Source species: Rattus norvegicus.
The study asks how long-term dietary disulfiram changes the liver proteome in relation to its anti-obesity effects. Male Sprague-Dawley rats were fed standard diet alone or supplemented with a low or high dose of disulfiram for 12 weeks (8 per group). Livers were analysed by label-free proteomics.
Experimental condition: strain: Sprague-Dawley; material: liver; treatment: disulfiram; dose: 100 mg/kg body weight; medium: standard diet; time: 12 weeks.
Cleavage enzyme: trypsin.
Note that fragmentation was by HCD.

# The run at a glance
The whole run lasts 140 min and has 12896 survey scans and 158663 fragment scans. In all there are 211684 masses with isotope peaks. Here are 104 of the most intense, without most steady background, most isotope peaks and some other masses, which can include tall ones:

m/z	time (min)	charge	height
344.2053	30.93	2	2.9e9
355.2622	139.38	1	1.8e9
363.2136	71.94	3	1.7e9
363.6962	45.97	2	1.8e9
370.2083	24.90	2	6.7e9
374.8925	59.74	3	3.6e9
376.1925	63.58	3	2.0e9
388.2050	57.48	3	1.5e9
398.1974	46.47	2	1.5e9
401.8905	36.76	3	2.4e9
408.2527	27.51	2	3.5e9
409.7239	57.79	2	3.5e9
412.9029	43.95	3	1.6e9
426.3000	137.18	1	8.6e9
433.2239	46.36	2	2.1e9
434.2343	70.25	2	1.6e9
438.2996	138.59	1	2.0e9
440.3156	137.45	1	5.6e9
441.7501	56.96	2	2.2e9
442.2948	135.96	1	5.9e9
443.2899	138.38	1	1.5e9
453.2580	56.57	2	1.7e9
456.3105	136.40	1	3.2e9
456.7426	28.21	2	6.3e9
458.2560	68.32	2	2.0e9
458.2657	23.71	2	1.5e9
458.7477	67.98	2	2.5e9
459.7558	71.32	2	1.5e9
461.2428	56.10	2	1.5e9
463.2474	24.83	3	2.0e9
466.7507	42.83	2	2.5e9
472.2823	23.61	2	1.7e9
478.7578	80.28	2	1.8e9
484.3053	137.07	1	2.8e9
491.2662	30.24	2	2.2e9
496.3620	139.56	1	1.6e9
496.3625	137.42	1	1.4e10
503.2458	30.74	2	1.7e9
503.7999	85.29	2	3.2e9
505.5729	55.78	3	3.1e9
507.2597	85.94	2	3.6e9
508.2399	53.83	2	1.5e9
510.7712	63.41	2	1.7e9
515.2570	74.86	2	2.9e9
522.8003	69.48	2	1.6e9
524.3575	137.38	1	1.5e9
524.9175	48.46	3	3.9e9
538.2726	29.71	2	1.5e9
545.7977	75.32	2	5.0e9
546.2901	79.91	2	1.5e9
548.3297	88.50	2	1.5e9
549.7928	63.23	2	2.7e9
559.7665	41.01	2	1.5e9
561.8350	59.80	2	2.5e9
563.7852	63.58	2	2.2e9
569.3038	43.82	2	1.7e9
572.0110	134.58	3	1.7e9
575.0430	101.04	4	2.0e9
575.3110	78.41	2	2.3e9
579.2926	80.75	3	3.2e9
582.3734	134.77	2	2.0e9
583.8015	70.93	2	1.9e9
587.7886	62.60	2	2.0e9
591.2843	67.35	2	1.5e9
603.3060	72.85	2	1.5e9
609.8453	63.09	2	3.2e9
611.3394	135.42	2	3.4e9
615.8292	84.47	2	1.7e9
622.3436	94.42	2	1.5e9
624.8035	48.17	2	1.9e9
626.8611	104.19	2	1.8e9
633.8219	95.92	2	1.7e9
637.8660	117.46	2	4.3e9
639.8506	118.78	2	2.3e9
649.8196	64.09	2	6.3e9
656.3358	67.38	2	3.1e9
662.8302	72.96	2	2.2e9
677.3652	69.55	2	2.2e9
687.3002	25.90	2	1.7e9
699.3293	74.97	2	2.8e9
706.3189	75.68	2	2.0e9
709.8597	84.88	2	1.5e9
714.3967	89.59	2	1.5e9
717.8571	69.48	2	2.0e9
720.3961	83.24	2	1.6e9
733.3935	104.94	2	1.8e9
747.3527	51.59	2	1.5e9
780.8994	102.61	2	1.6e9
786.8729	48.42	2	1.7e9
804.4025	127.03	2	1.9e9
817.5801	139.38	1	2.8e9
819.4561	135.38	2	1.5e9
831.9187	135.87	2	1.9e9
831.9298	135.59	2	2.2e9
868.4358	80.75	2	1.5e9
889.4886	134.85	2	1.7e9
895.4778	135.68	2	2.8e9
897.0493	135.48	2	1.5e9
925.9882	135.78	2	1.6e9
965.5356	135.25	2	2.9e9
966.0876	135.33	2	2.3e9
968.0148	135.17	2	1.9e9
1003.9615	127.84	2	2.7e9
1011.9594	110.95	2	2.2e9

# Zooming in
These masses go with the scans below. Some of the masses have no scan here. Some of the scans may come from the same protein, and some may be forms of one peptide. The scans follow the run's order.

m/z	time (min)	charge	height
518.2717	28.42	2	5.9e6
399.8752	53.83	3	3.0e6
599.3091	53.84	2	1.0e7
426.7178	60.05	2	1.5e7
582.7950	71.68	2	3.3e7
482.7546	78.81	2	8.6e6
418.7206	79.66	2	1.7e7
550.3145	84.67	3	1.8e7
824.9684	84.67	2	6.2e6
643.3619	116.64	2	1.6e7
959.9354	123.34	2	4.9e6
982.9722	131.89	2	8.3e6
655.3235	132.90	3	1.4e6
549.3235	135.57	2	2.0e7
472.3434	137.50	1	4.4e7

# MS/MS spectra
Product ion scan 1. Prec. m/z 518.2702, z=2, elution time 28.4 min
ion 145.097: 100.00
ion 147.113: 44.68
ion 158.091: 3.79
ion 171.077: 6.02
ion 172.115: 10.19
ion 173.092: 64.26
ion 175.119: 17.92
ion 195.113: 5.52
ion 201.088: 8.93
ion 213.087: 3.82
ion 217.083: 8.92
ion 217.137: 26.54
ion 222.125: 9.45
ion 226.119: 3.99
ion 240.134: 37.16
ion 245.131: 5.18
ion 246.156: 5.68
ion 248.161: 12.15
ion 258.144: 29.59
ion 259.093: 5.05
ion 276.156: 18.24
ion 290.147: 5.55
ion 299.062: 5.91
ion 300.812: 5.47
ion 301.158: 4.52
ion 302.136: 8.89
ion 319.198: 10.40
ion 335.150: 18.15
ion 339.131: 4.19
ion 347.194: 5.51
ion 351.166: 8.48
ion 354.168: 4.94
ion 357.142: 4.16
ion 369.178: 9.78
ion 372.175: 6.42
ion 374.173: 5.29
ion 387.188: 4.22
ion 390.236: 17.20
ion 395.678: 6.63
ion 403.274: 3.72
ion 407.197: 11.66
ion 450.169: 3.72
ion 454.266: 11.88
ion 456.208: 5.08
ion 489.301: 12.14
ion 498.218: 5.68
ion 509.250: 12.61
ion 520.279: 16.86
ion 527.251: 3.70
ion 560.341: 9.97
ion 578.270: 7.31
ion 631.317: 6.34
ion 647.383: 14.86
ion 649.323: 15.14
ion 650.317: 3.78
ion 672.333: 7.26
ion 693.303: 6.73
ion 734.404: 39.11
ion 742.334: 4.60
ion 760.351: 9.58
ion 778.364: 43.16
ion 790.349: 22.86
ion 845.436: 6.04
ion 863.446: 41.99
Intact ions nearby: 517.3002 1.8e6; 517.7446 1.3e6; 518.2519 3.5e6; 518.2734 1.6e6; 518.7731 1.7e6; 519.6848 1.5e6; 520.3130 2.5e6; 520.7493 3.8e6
Fragment matches: 147.113: y1, 248.161: y2, 319.198: y3, 390.236: y4, 489.301: y5, 560.341: y6, 647.383: y7, 734.404: y8, 863.446: y9, 173.092: b2, 302.136: b3, 845.436: y9-H2O, 145.097: a2, 201.088: int. AE, 217.083: int. ES, 240.134: int. SAV-H2O, 258.144: int. SAV
Best candidate: TAESSAVAATK
Certainty: 0.99
Source protein: NADH dehydrogenase [ubiquinone] 1 alpha subcomplex subunit 7 (Ndufa7, F7FE81)

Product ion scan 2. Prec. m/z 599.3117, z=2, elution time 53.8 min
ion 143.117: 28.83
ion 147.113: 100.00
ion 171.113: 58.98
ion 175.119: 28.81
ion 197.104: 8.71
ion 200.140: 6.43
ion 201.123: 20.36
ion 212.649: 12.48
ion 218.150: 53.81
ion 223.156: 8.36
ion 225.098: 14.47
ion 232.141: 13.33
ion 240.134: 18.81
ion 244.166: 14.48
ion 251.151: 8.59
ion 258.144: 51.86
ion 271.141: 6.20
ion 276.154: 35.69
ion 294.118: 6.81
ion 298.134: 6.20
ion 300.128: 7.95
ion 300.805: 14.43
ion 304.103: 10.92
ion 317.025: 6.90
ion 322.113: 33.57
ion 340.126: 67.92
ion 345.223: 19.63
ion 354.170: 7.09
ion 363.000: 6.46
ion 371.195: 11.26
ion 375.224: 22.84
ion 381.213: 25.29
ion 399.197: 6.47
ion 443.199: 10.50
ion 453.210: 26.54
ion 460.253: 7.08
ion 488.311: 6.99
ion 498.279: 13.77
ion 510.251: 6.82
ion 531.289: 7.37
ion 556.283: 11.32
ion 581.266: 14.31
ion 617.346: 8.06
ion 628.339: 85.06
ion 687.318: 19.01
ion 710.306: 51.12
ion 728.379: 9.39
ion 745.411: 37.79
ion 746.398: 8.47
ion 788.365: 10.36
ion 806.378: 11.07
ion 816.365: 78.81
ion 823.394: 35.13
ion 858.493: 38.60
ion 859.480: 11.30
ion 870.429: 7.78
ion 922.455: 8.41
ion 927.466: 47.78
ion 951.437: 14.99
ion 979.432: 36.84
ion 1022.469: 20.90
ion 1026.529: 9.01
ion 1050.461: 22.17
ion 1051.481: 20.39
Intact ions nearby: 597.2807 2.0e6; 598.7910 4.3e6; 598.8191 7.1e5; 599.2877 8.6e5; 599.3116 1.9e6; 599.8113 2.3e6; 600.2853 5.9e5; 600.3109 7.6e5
Fragment matches: 147.113: y1, 276.154: y2, 375.224: y3, 488.311: y4, 617.346: y5, 745.411: y6, 858.493: y7, 498.279: y8(2+), 340.126: b3, 453.210: b4, 581.266: b5, 710.306: b6, 823.394: b7, 922.455: b8, 258.144: y2-H2O, 728.379: y6-NH3, 322.113: b3-H2O, 806.378: b7-NH3, 371.195: int. IQE
Best candidate: DSHIQEIVEK
Certainty: 0.99
Source protein: Nicotinamide-nucleotide adenylyltransferase (Nmnat3, F7F588)
Probably mixed in: GRNDLMEYAK, 2+, precursor 598.79. Ions: 218.150: y2, 381.213: y3, 443.199: b4, 556.283: b5, 816.365: b7, 979.432: b8, 1050.461: b9

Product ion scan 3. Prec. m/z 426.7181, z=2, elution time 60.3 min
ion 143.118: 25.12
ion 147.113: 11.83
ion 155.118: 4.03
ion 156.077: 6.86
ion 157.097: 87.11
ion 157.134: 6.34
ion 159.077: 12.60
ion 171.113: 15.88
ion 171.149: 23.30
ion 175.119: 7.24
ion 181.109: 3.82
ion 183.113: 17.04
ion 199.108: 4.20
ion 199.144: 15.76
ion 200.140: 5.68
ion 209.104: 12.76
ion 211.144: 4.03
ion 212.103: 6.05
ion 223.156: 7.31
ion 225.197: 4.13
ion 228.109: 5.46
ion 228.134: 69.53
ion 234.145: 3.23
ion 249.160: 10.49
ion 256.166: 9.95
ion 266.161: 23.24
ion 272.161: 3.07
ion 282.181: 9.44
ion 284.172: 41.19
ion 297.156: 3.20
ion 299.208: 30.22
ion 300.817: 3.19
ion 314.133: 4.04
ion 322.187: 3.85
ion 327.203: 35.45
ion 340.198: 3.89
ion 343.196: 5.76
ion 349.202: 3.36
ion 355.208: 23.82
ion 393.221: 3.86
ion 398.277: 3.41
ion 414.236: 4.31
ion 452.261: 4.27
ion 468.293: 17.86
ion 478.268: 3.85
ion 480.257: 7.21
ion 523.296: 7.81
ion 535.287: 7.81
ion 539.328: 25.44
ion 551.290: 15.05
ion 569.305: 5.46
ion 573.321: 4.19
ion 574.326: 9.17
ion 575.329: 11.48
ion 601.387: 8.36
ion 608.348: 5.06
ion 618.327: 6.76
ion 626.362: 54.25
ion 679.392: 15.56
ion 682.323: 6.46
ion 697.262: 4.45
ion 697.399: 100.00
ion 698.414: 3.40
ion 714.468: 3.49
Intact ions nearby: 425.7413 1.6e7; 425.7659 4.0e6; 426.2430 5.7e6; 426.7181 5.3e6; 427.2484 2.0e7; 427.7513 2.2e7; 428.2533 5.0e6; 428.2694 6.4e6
Fragment matches: 147.113: y1, 234.145: y2, 478.268: y4, 535.287: y5, 682.323: y6, 171.113: b2, 618.327: y6-CH4SO, 143.118: a2
Best candidate: GLM(+15.99)GPFSK
Certainty: 0.90
Source protein: Alpha-aminoadipic semialdehyde synthase, mitochondrial (Aass, A2VCW9)

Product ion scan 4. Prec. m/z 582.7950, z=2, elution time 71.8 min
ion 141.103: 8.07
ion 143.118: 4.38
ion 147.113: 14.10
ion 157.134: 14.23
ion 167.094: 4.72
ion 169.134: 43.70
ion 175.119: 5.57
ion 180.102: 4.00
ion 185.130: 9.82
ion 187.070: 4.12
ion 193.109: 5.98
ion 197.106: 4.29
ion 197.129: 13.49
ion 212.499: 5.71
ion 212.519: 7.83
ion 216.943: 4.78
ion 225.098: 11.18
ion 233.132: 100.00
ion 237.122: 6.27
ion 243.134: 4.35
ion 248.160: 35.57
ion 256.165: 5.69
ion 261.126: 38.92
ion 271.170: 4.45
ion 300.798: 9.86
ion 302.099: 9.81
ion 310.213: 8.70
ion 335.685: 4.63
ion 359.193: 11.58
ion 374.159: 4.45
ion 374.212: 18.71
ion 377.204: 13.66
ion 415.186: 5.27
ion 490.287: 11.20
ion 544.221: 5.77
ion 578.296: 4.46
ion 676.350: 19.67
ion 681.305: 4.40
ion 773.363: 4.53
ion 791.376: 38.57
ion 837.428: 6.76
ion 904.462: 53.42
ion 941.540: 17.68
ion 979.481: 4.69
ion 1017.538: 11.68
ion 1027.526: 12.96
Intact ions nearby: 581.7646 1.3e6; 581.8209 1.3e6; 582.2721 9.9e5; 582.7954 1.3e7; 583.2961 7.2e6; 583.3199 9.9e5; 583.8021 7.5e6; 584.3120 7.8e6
Fragment matches: 147.113: y1, 248.160: y2, 377.204: y3, 490.287: y4, 676.350: y6, 791.376: y7, 904.462: y8, 1017.538: y9, 261.126: b2, 374.212: b3, 359.193: y3-H2O, 773.363: y7-H2O, 197.129: b2-CH4SO, 310.213: b3-CH4SO, 233.132: a2, 187.070: int. GE, 243.134: int. EI, 302.099: int. DGE
Best candidate: M(+15.99)LLDGEIETK
Certainty: 0.99
Source protein: Alpha-aminoadipic semialdehyde synthase, mitochondrial (Aass, A2VCW9)

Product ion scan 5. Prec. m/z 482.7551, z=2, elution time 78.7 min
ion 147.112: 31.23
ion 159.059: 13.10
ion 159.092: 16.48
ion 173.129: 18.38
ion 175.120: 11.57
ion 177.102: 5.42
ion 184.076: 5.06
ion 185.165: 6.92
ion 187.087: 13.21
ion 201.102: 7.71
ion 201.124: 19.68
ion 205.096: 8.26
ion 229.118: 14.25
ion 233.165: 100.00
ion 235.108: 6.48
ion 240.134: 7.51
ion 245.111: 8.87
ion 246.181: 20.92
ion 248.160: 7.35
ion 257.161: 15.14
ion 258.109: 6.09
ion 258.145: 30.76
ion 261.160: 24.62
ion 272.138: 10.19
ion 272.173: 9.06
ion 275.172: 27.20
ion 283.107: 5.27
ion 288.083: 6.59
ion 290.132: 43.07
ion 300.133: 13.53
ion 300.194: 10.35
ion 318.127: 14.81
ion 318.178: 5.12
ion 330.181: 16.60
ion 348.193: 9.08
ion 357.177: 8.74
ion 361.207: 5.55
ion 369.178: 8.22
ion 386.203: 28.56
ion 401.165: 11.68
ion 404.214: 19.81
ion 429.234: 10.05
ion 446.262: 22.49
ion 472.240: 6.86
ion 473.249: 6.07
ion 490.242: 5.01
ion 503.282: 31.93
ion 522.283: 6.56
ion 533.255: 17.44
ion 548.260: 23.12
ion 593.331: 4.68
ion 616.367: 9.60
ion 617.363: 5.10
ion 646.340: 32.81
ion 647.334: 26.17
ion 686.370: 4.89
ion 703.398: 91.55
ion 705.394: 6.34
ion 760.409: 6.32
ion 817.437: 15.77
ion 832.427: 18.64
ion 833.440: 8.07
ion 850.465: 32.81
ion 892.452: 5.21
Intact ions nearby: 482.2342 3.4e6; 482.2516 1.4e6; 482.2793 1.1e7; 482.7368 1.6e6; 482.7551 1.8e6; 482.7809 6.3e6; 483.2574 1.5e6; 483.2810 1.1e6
Fragment matches: 175.120: y1, 548.260: y4, 647.334: y5, 760.409: y6, 817.437: y7, 205.096: b2, 318.178: b3, 272.138: y2-NH3, 187.087: b2-H2O, 177.102: a2
Best candidate: FGLVC(+57.02)VNR
Certainty: 0.90
Source protein: Nicotinamide-nucleotide adenylyltransferase (Nmnat3, F7F588)
Probably mixed in: IFSIVEQK, 2+, precursor 482.28. Ions: 147.112: y1, 261.160: b2, 275.172: y2, 348.193: b3, 404.214: y3, 503.282: y4, 616.367: y5, 703.398: y6, 850.465: y7

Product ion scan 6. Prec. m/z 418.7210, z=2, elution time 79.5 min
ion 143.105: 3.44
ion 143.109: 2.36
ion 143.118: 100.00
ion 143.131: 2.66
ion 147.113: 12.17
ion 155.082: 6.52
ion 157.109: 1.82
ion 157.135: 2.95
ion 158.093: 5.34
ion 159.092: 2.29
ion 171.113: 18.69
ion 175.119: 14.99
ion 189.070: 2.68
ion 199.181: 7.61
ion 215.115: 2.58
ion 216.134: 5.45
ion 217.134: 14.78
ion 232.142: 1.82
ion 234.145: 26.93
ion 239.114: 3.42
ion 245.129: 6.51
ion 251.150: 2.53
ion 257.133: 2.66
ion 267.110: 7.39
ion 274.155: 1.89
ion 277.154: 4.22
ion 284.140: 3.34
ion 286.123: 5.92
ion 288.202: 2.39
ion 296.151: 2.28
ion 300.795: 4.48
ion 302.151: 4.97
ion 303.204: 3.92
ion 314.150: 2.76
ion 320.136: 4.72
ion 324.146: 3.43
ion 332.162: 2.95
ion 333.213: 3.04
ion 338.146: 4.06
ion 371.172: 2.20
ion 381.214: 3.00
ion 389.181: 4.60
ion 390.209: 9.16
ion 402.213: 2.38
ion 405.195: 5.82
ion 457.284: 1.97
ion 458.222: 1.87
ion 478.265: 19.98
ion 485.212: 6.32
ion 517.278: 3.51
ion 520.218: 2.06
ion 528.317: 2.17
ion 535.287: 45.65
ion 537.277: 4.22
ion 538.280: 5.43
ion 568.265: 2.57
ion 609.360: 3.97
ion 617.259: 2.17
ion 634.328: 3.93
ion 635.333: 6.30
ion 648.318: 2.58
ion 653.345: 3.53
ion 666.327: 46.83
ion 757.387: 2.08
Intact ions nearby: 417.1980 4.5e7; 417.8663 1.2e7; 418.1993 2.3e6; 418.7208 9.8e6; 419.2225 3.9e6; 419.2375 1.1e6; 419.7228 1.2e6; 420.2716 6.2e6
Against scan 3, the neutral mass is about 15.99 Da lighter. Shared peaks include scan 3's b2, y1, y2, y4 and y5. Shifted by that mass: that scan's y6 to 666.327.
Fragment matches: 147.113: y1, 234.145: y2, 381.214: y3, 478.265: y4, 535.287: y5, 666.327: y6, 390.209: y7(2+), 171.113: b2, 302.151: b3, 216.134: y2-H2O, 517.278: y5-H2O, 648.318: y6-H2O, 284.140: b3-H2O, 143.118: a2, 274.155: a3, 155.082: int. GP, 189.070: int. MG, 217.134: int. PF-CO, 245.129: int. PF, 286.123: int. MGP, 314.150: int. PFS-H2O, 332.162: int. PFS, 389.181: int. GPFS
Best candidate: GLMGPFSK
Certainty: 0.99
Source protein: Alpha-aminoadipic semialdehyde synthase, mitochondrial (Aass, A2VCW9)
Probably mixed in: HEAFMPFSAGR, 3+, precursor 417.20. Ions: 175.119: y1, 232.142: y2, 267.110: b2, 338.146: b3, 485.212: b4, 537.277: y5, 634.328: y6

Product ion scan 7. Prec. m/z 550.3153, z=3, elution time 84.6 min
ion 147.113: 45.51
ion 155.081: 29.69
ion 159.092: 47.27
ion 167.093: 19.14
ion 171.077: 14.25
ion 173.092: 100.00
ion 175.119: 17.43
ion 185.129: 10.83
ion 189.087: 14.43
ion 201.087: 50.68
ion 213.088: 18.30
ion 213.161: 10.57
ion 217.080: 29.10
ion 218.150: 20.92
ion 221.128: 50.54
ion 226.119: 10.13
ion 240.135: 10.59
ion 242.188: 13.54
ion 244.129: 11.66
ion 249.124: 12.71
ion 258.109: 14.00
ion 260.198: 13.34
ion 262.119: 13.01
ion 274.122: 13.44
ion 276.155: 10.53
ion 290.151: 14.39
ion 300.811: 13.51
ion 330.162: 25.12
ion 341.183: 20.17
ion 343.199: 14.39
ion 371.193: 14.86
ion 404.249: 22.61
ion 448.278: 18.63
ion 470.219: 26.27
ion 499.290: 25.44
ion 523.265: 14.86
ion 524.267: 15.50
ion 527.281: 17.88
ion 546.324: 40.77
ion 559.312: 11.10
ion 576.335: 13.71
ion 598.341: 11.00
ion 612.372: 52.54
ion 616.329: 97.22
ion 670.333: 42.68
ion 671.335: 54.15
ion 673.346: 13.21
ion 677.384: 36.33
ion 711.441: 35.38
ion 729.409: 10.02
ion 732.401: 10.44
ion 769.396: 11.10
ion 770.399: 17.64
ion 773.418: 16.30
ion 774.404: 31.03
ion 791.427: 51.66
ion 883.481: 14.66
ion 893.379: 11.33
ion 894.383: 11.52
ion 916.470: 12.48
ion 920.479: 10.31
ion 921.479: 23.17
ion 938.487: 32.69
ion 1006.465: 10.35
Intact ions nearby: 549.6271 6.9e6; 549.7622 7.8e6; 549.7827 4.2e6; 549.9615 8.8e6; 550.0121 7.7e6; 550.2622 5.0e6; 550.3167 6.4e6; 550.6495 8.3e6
Fragment matches: 147.113: y1, 260.198: y2, 448.278: y4, 576.335: y5, 677.384: y6, 791.427: y7, 938.487: y8, 242.188: b2, 499.290: b5, 612.372: b6, 711.441: b7, 559.312: y5-NH3, 773.418: y7-H2O, 774.404: y7-NH3, 920.479: y8-H2O, 921.479: y8-NH3, 258.109: int. AEG, 371.193: int. AEGI
Best candidate: IKAEGIVFNTQSTIK
Certainty: 0.99
Source protein: Alpha-aminoadipic semialdehyde synthase, mitochondrial (Aass, A2VCW9)

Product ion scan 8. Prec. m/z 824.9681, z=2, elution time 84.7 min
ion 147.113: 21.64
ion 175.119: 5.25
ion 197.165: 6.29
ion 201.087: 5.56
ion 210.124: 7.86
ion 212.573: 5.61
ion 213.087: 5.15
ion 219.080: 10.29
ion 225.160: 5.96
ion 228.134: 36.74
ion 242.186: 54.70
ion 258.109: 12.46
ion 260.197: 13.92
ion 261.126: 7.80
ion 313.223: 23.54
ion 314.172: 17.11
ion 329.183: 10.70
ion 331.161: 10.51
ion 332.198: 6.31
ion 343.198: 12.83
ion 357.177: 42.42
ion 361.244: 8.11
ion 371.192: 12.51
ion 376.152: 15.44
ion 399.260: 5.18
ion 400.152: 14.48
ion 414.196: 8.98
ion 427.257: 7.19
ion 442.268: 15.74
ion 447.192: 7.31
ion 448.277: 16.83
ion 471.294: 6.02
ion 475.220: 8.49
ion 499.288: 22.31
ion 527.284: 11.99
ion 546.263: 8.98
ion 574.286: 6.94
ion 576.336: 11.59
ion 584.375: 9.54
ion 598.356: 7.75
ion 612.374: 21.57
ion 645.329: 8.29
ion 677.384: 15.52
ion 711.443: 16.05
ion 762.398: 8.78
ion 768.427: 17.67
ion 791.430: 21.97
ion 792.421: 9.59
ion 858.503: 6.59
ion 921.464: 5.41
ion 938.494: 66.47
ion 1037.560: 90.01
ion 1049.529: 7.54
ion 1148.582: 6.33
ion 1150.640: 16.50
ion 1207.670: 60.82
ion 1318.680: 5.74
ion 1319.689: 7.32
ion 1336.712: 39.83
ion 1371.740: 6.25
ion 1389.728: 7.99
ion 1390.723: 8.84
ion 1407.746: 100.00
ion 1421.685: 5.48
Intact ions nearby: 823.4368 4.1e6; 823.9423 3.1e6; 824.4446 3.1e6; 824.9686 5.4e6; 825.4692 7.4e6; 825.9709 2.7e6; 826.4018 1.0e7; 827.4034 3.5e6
The same neutral mass as scan 7, in a different charge state and at about the same time. Recurring here: that scan's b7, y1, y2, y4, y5, y6, y7 and y8.
Fragment matches: 147.113: y1, 260.197: y2, 361.244: y3, 448.277: y4, 576.336: y5, 677.384: y6, 791.430: y7, 938.494: y8, 1037.560: y9, 1150.640: y10, 1207.670: y11, 1336.712: y12, 1407.746: y13, 768.427: y14(2+), 242.186: b2, 313.223: b3, 442.268: b4, 499.288: b5, 612.374: b6, 711.443: b7, 858.503: b8, 1389.728: b13, 921.464: y8-NH3, 1319.689: y12-NH3, 1390.723: y13-NH3, 225.160: b2-NH3, 1371.740: b13-H2O, 471.294: a5, 584.375: a6, 201.087: int. AE, 258.109: int. AEG, 329.183: int. KAE, 371.192: int. AEGI
Best candidate: IKAEGIVFNTQSTIK
Certainty: 0.99
Source protein: Alpha-aminoadipic semialdehyde synthase, mitochondrial (Aass, A2VCW9)

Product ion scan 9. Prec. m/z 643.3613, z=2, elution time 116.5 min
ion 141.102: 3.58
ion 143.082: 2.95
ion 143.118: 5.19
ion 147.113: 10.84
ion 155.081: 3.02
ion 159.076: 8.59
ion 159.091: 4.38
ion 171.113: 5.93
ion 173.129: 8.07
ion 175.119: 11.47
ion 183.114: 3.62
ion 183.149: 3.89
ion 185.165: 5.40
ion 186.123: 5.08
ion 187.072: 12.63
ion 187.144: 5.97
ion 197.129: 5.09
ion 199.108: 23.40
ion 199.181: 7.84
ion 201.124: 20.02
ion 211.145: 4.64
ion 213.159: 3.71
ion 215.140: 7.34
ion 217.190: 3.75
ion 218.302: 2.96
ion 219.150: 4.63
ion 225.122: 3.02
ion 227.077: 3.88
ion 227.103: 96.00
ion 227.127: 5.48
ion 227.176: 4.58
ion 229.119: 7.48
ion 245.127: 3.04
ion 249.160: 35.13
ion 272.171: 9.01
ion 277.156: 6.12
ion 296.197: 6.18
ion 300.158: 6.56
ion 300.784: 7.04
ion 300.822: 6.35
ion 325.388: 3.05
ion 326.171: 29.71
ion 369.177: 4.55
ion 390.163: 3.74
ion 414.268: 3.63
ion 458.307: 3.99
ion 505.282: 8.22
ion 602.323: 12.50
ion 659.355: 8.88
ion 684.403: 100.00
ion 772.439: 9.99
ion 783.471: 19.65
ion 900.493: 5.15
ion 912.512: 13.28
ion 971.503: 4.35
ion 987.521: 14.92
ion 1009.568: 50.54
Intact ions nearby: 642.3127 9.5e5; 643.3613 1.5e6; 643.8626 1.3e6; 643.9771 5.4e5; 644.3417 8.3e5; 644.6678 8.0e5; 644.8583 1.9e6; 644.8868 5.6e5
Fragment matches: 175.119: y1, 458.307: y4, 684.403: y6, 783.471: y7, 912.512: y8, 1009.568: y9, 505.282: y9(2+), 277.156: b2, 602.323: b5, 249.160: a2, 326.171: int. PEV, 390.163: int. YPE
Best candidate: LYPEVPEILGR
Certainty: 0.99
Source protein: Magnesium-dependent phosphatase 1 (Mdp1, D4A4U3)

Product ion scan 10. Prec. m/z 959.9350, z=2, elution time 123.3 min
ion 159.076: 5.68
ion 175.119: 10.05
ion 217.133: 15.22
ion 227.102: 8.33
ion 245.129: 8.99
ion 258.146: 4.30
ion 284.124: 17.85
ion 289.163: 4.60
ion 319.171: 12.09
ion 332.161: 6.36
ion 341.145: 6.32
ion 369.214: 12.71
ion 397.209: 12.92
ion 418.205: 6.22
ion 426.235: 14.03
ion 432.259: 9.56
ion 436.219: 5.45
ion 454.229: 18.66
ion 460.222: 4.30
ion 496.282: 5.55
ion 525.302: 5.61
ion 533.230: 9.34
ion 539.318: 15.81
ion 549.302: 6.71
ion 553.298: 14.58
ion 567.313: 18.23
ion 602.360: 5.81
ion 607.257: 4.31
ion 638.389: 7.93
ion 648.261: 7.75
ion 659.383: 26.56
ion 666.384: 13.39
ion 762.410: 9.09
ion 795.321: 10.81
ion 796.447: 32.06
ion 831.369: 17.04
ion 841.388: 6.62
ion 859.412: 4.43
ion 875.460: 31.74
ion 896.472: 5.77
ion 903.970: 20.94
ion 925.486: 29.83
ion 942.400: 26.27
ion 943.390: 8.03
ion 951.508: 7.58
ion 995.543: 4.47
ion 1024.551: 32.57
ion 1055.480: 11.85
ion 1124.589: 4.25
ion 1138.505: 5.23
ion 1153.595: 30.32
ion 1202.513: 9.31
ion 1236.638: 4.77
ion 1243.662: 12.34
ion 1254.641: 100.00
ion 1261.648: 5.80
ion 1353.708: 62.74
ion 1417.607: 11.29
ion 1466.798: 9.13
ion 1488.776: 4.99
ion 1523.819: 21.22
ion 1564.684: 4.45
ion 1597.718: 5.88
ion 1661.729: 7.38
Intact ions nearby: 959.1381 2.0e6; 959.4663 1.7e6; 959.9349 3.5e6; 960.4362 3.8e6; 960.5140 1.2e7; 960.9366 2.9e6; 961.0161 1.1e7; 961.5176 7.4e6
Fragment matches: 175.119: y1, 289.163: y2, 418.205: y3, 533.230: y4, 648.261: y5, 795.321: y6, 942.400: y7, 1055.480: y8, 1202.513: y9, 1417.607: y11, 1564.684: y12, 1661.729: y13, 831.369: y13(2+), 159.076: b2, 258.146: b3
Best candidate: TGVPFSQM(+15.99)IFFDDENR
Certainty: 0.99
Source protein: Magnesium-dependent phosphatase 1 (Mdp1, D4A4U3)
Probably mixed in: IGPEGLVTEVEHGGILGSR, 2+, precursor 960.51. Ions: 319.171: y3, 397.209: b4, 432.259: y4, 454.229: b5, 567.313: b6, 602.360: y6, 659.383: y7, 666.384: b7, 796.447: y8, 896.472: b9, 925.486: y9, 995.543: b10, 1024.551: y10, 1124.589: b11, 1153.595: y11, 1254.641: y12, 1261.648: b12, 1353.708: y13, 1466.798: y14, 1488.776: b15, 1523.819: y15

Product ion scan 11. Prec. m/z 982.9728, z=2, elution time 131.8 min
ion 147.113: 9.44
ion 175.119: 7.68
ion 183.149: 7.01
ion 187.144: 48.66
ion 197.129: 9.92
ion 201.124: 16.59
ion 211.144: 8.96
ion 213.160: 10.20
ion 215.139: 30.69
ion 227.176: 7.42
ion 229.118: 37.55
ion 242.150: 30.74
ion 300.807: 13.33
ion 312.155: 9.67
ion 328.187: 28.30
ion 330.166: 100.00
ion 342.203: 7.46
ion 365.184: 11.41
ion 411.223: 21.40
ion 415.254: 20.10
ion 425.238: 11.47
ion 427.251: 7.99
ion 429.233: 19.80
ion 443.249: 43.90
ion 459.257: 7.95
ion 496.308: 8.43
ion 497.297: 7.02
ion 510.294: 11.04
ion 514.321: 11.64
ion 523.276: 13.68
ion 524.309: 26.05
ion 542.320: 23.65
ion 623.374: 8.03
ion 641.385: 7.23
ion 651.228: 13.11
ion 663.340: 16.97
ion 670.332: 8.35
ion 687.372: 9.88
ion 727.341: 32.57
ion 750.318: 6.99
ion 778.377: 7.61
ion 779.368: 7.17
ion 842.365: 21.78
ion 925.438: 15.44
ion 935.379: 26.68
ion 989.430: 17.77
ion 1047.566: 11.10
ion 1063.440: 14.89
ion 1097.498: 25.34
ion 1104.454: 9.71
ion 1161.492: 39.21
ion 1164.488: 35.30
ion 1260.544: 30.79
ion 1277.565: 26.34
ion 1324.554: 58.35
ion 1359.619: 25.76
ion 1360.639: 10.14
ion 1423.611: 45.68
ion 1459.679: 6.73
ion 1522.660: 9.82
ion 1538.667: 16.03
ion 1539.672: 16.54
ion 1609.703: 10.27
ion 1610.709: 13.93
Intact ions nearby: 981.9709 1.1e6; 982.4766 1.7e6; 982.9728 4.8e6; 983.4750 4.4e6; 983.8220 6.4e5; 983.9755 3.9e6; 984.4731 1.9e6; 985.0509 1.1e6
Fragment matches: 147.113: y1, 365.184: y3, 670.332: y6, 727.341: y7, 842.365: y8, 989.430: y9, 1104.454: y10, 1161.492: y11, 1324.554: y12, 1423.611: y13, 1522.660: y14, 215.139: b2, 330.166: b3, 443.249: b4, 542.320: b5, 641.385: b6, 201.124: y2-NH3, 459.257: y5-CH4SO, 663.340: y7-CH4SO, 925.438: y9-CH4SO, 1260.544: y12-CH4SO, 1359.619: y13-CH4SO, 197.129: b2-H2O, 312.155: b3-H2O, 425.238: b4-H2O, 524.309: b5-H2O, 623.374: b6-H2O, 187.144: a2, 415.254: a4, 514.321: a5, 213.160: int. LV, 229.118: int. ID, 328.187: int. DLV, 342.203: int. IDL, 427.251: int. DLVV
Best candidate: TIDLVVYGDFN(+0.98)GFSAM(+15.99)AK
Certainty: 0.99
Source protein: Alpha-aminoadipic semialdehyde synthase, mitochondrial (Aass, A2VCW9)

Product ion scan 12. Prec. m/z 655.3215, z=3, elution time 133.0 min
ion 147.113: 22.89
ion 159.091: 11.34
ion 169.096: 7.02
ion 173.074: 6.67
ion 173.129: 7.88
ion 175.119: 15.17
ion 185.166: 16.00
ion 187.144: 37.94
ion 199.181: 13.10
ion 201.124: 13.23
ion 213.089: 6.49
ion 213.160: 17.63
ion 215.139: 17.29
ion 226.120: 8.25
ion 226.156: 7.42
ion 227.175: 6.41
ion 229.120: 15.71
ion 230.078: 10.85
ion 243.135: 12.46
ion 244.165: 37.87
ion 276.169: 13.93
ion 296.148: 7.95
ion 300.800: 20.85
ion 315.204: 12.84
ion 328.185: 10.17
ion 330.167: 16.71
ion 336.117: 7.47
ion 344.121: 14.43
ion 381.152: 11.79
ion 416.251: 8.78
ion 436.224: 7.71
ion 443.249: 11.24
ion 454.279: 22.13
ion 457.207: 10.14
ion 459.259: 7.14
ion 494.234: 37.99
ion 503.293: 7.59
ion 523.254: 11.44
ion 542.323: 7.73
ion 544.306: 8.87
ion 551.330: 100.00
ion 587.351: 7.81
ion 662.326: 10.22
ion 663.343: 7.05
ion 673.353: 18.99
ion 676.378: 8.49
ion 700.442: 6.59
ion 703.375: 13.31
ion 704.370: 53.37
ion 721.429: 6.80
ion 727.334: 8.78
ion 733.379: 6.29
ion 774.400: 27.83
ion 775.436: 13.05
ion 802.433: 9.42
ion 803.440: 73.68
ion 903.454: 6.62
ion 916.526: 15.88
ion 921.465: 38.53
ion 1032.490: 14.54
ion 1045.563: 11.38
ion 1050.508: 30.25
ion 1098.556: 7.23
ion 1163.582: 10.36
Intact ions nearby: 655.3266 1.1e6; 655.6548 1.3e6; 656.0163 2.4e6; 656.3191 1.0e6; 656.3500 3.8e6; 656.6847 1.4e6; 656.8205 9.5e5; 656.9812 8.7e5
Against scan 11, the neutral mass is about 0.99 Da lighter. Recurring here: that scan's b2, b3, b4, b5 and y1.
Fragment matches: 147.113: y1, 436.224: y4, 523.254: y5, 215.139: b2, 330.167: b3, 443.249: b4, 542.323: b5, 201.124: y2-NH3, 459.259: y5-CH4SO, 663.343: y7-CH4SO, 187.144: a2
Best candidate: TIDLVVYGDFNGFSAM(+15.99)AK
Certainty: 0.90
Source protein: Alpha-aminoadipic semialdehyde synthase, mitochondrial (Aass, A2VCW9)

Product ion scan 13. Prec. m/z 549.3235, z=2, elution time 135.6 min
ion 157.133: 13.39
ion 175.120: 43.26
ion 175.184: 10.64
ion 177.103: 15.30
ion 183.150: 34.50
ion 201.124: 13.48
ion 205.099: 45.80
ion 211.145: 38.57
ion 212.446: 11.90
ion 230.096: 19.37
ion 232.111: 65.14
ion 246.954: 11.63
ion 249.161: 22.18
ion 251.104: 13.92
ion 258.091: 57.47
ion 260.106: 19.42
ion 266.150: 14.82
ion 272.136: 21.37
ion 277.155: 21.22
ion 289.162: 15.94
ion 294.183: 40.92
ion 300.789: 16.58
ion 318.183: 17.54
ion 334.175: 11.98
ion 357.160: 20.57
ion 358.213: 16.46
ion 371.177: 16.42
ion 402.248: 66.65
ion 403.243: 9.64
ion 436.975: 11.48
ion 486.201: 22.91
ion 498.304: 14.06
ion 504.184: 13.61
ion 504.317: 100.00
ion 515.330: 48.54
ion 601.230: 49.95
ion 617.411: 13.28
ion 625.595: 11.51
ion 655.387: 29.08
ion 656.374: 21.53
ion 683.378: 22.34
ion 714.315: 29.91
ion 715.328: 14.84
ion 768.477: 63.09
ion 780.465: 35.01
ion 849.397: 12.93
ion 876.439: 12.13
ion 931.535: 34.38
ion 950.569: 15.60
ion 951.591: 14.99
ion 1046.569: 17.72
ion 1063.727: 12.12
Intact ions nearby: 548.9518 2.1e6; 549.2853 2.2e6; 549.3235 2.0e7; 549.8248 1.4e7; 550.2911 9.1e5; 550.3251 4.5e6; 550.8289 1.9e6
Fragment matches: none
Best candidate: none found

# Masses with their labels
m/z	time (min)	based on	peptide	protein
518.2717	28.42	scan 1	TAESSAVAATK	Ndufa7
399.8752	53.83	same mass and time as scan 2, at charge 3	DSHIQEIVEK	Nmnat3
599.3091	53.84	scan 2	DSHIQEIVEK	Nmnat3
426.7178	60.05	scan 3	GLM(+15.99)GPFSK	Aass
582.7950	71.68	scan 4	M(+15.99)LLDGEIETK	Aass
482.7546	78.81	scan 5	FGLVC(+57.02)VNR	Nmnat3
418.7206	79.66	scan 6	GLMGPFSK	Aass
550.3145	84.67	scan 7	IKAEGIVFNTQSTIK	Aass
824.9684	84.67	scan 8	IKAEGIVFNTQSTIK	Aass
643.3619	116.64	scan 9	LYPEVPEILGR	Mdp1
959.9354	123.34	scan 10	TGVPFSQM(+15.99)IFFDDENR	Mdp1
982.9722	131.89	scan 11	TIDLVVYGDFN(+0.98)GFSAM(+15.99)AK	Aass
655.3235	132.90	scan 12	TIDLVVYGDFNGFSAM(+15.99)AK	Aass
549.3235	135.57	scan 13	not assigned	-
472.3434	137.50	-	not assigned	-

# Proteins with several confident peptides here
- Scans 2 and 5: 2 peptides of Nicotinamide-nucleotide adenylyltransferase (Nmnat3, F7F588). These scans cover residues 149-166 of its 245 residues.
- Scans 3, 4, 6, 7, 8, 11 and 12: 4 peptides of Alpha-aminoadipic semialdehyde synthase, mitochondrial (Aass, A2VCW9). These scans cover residues 855-872, 884-901 and 911-925 of its 926 residues.
- Scans 9 and 10: 2 peptides of Magnesium-dependent phosphatase 1 (Mdp1, D4A4U3). These scans cover residues 47-57 and 111-126 of its 236 residues.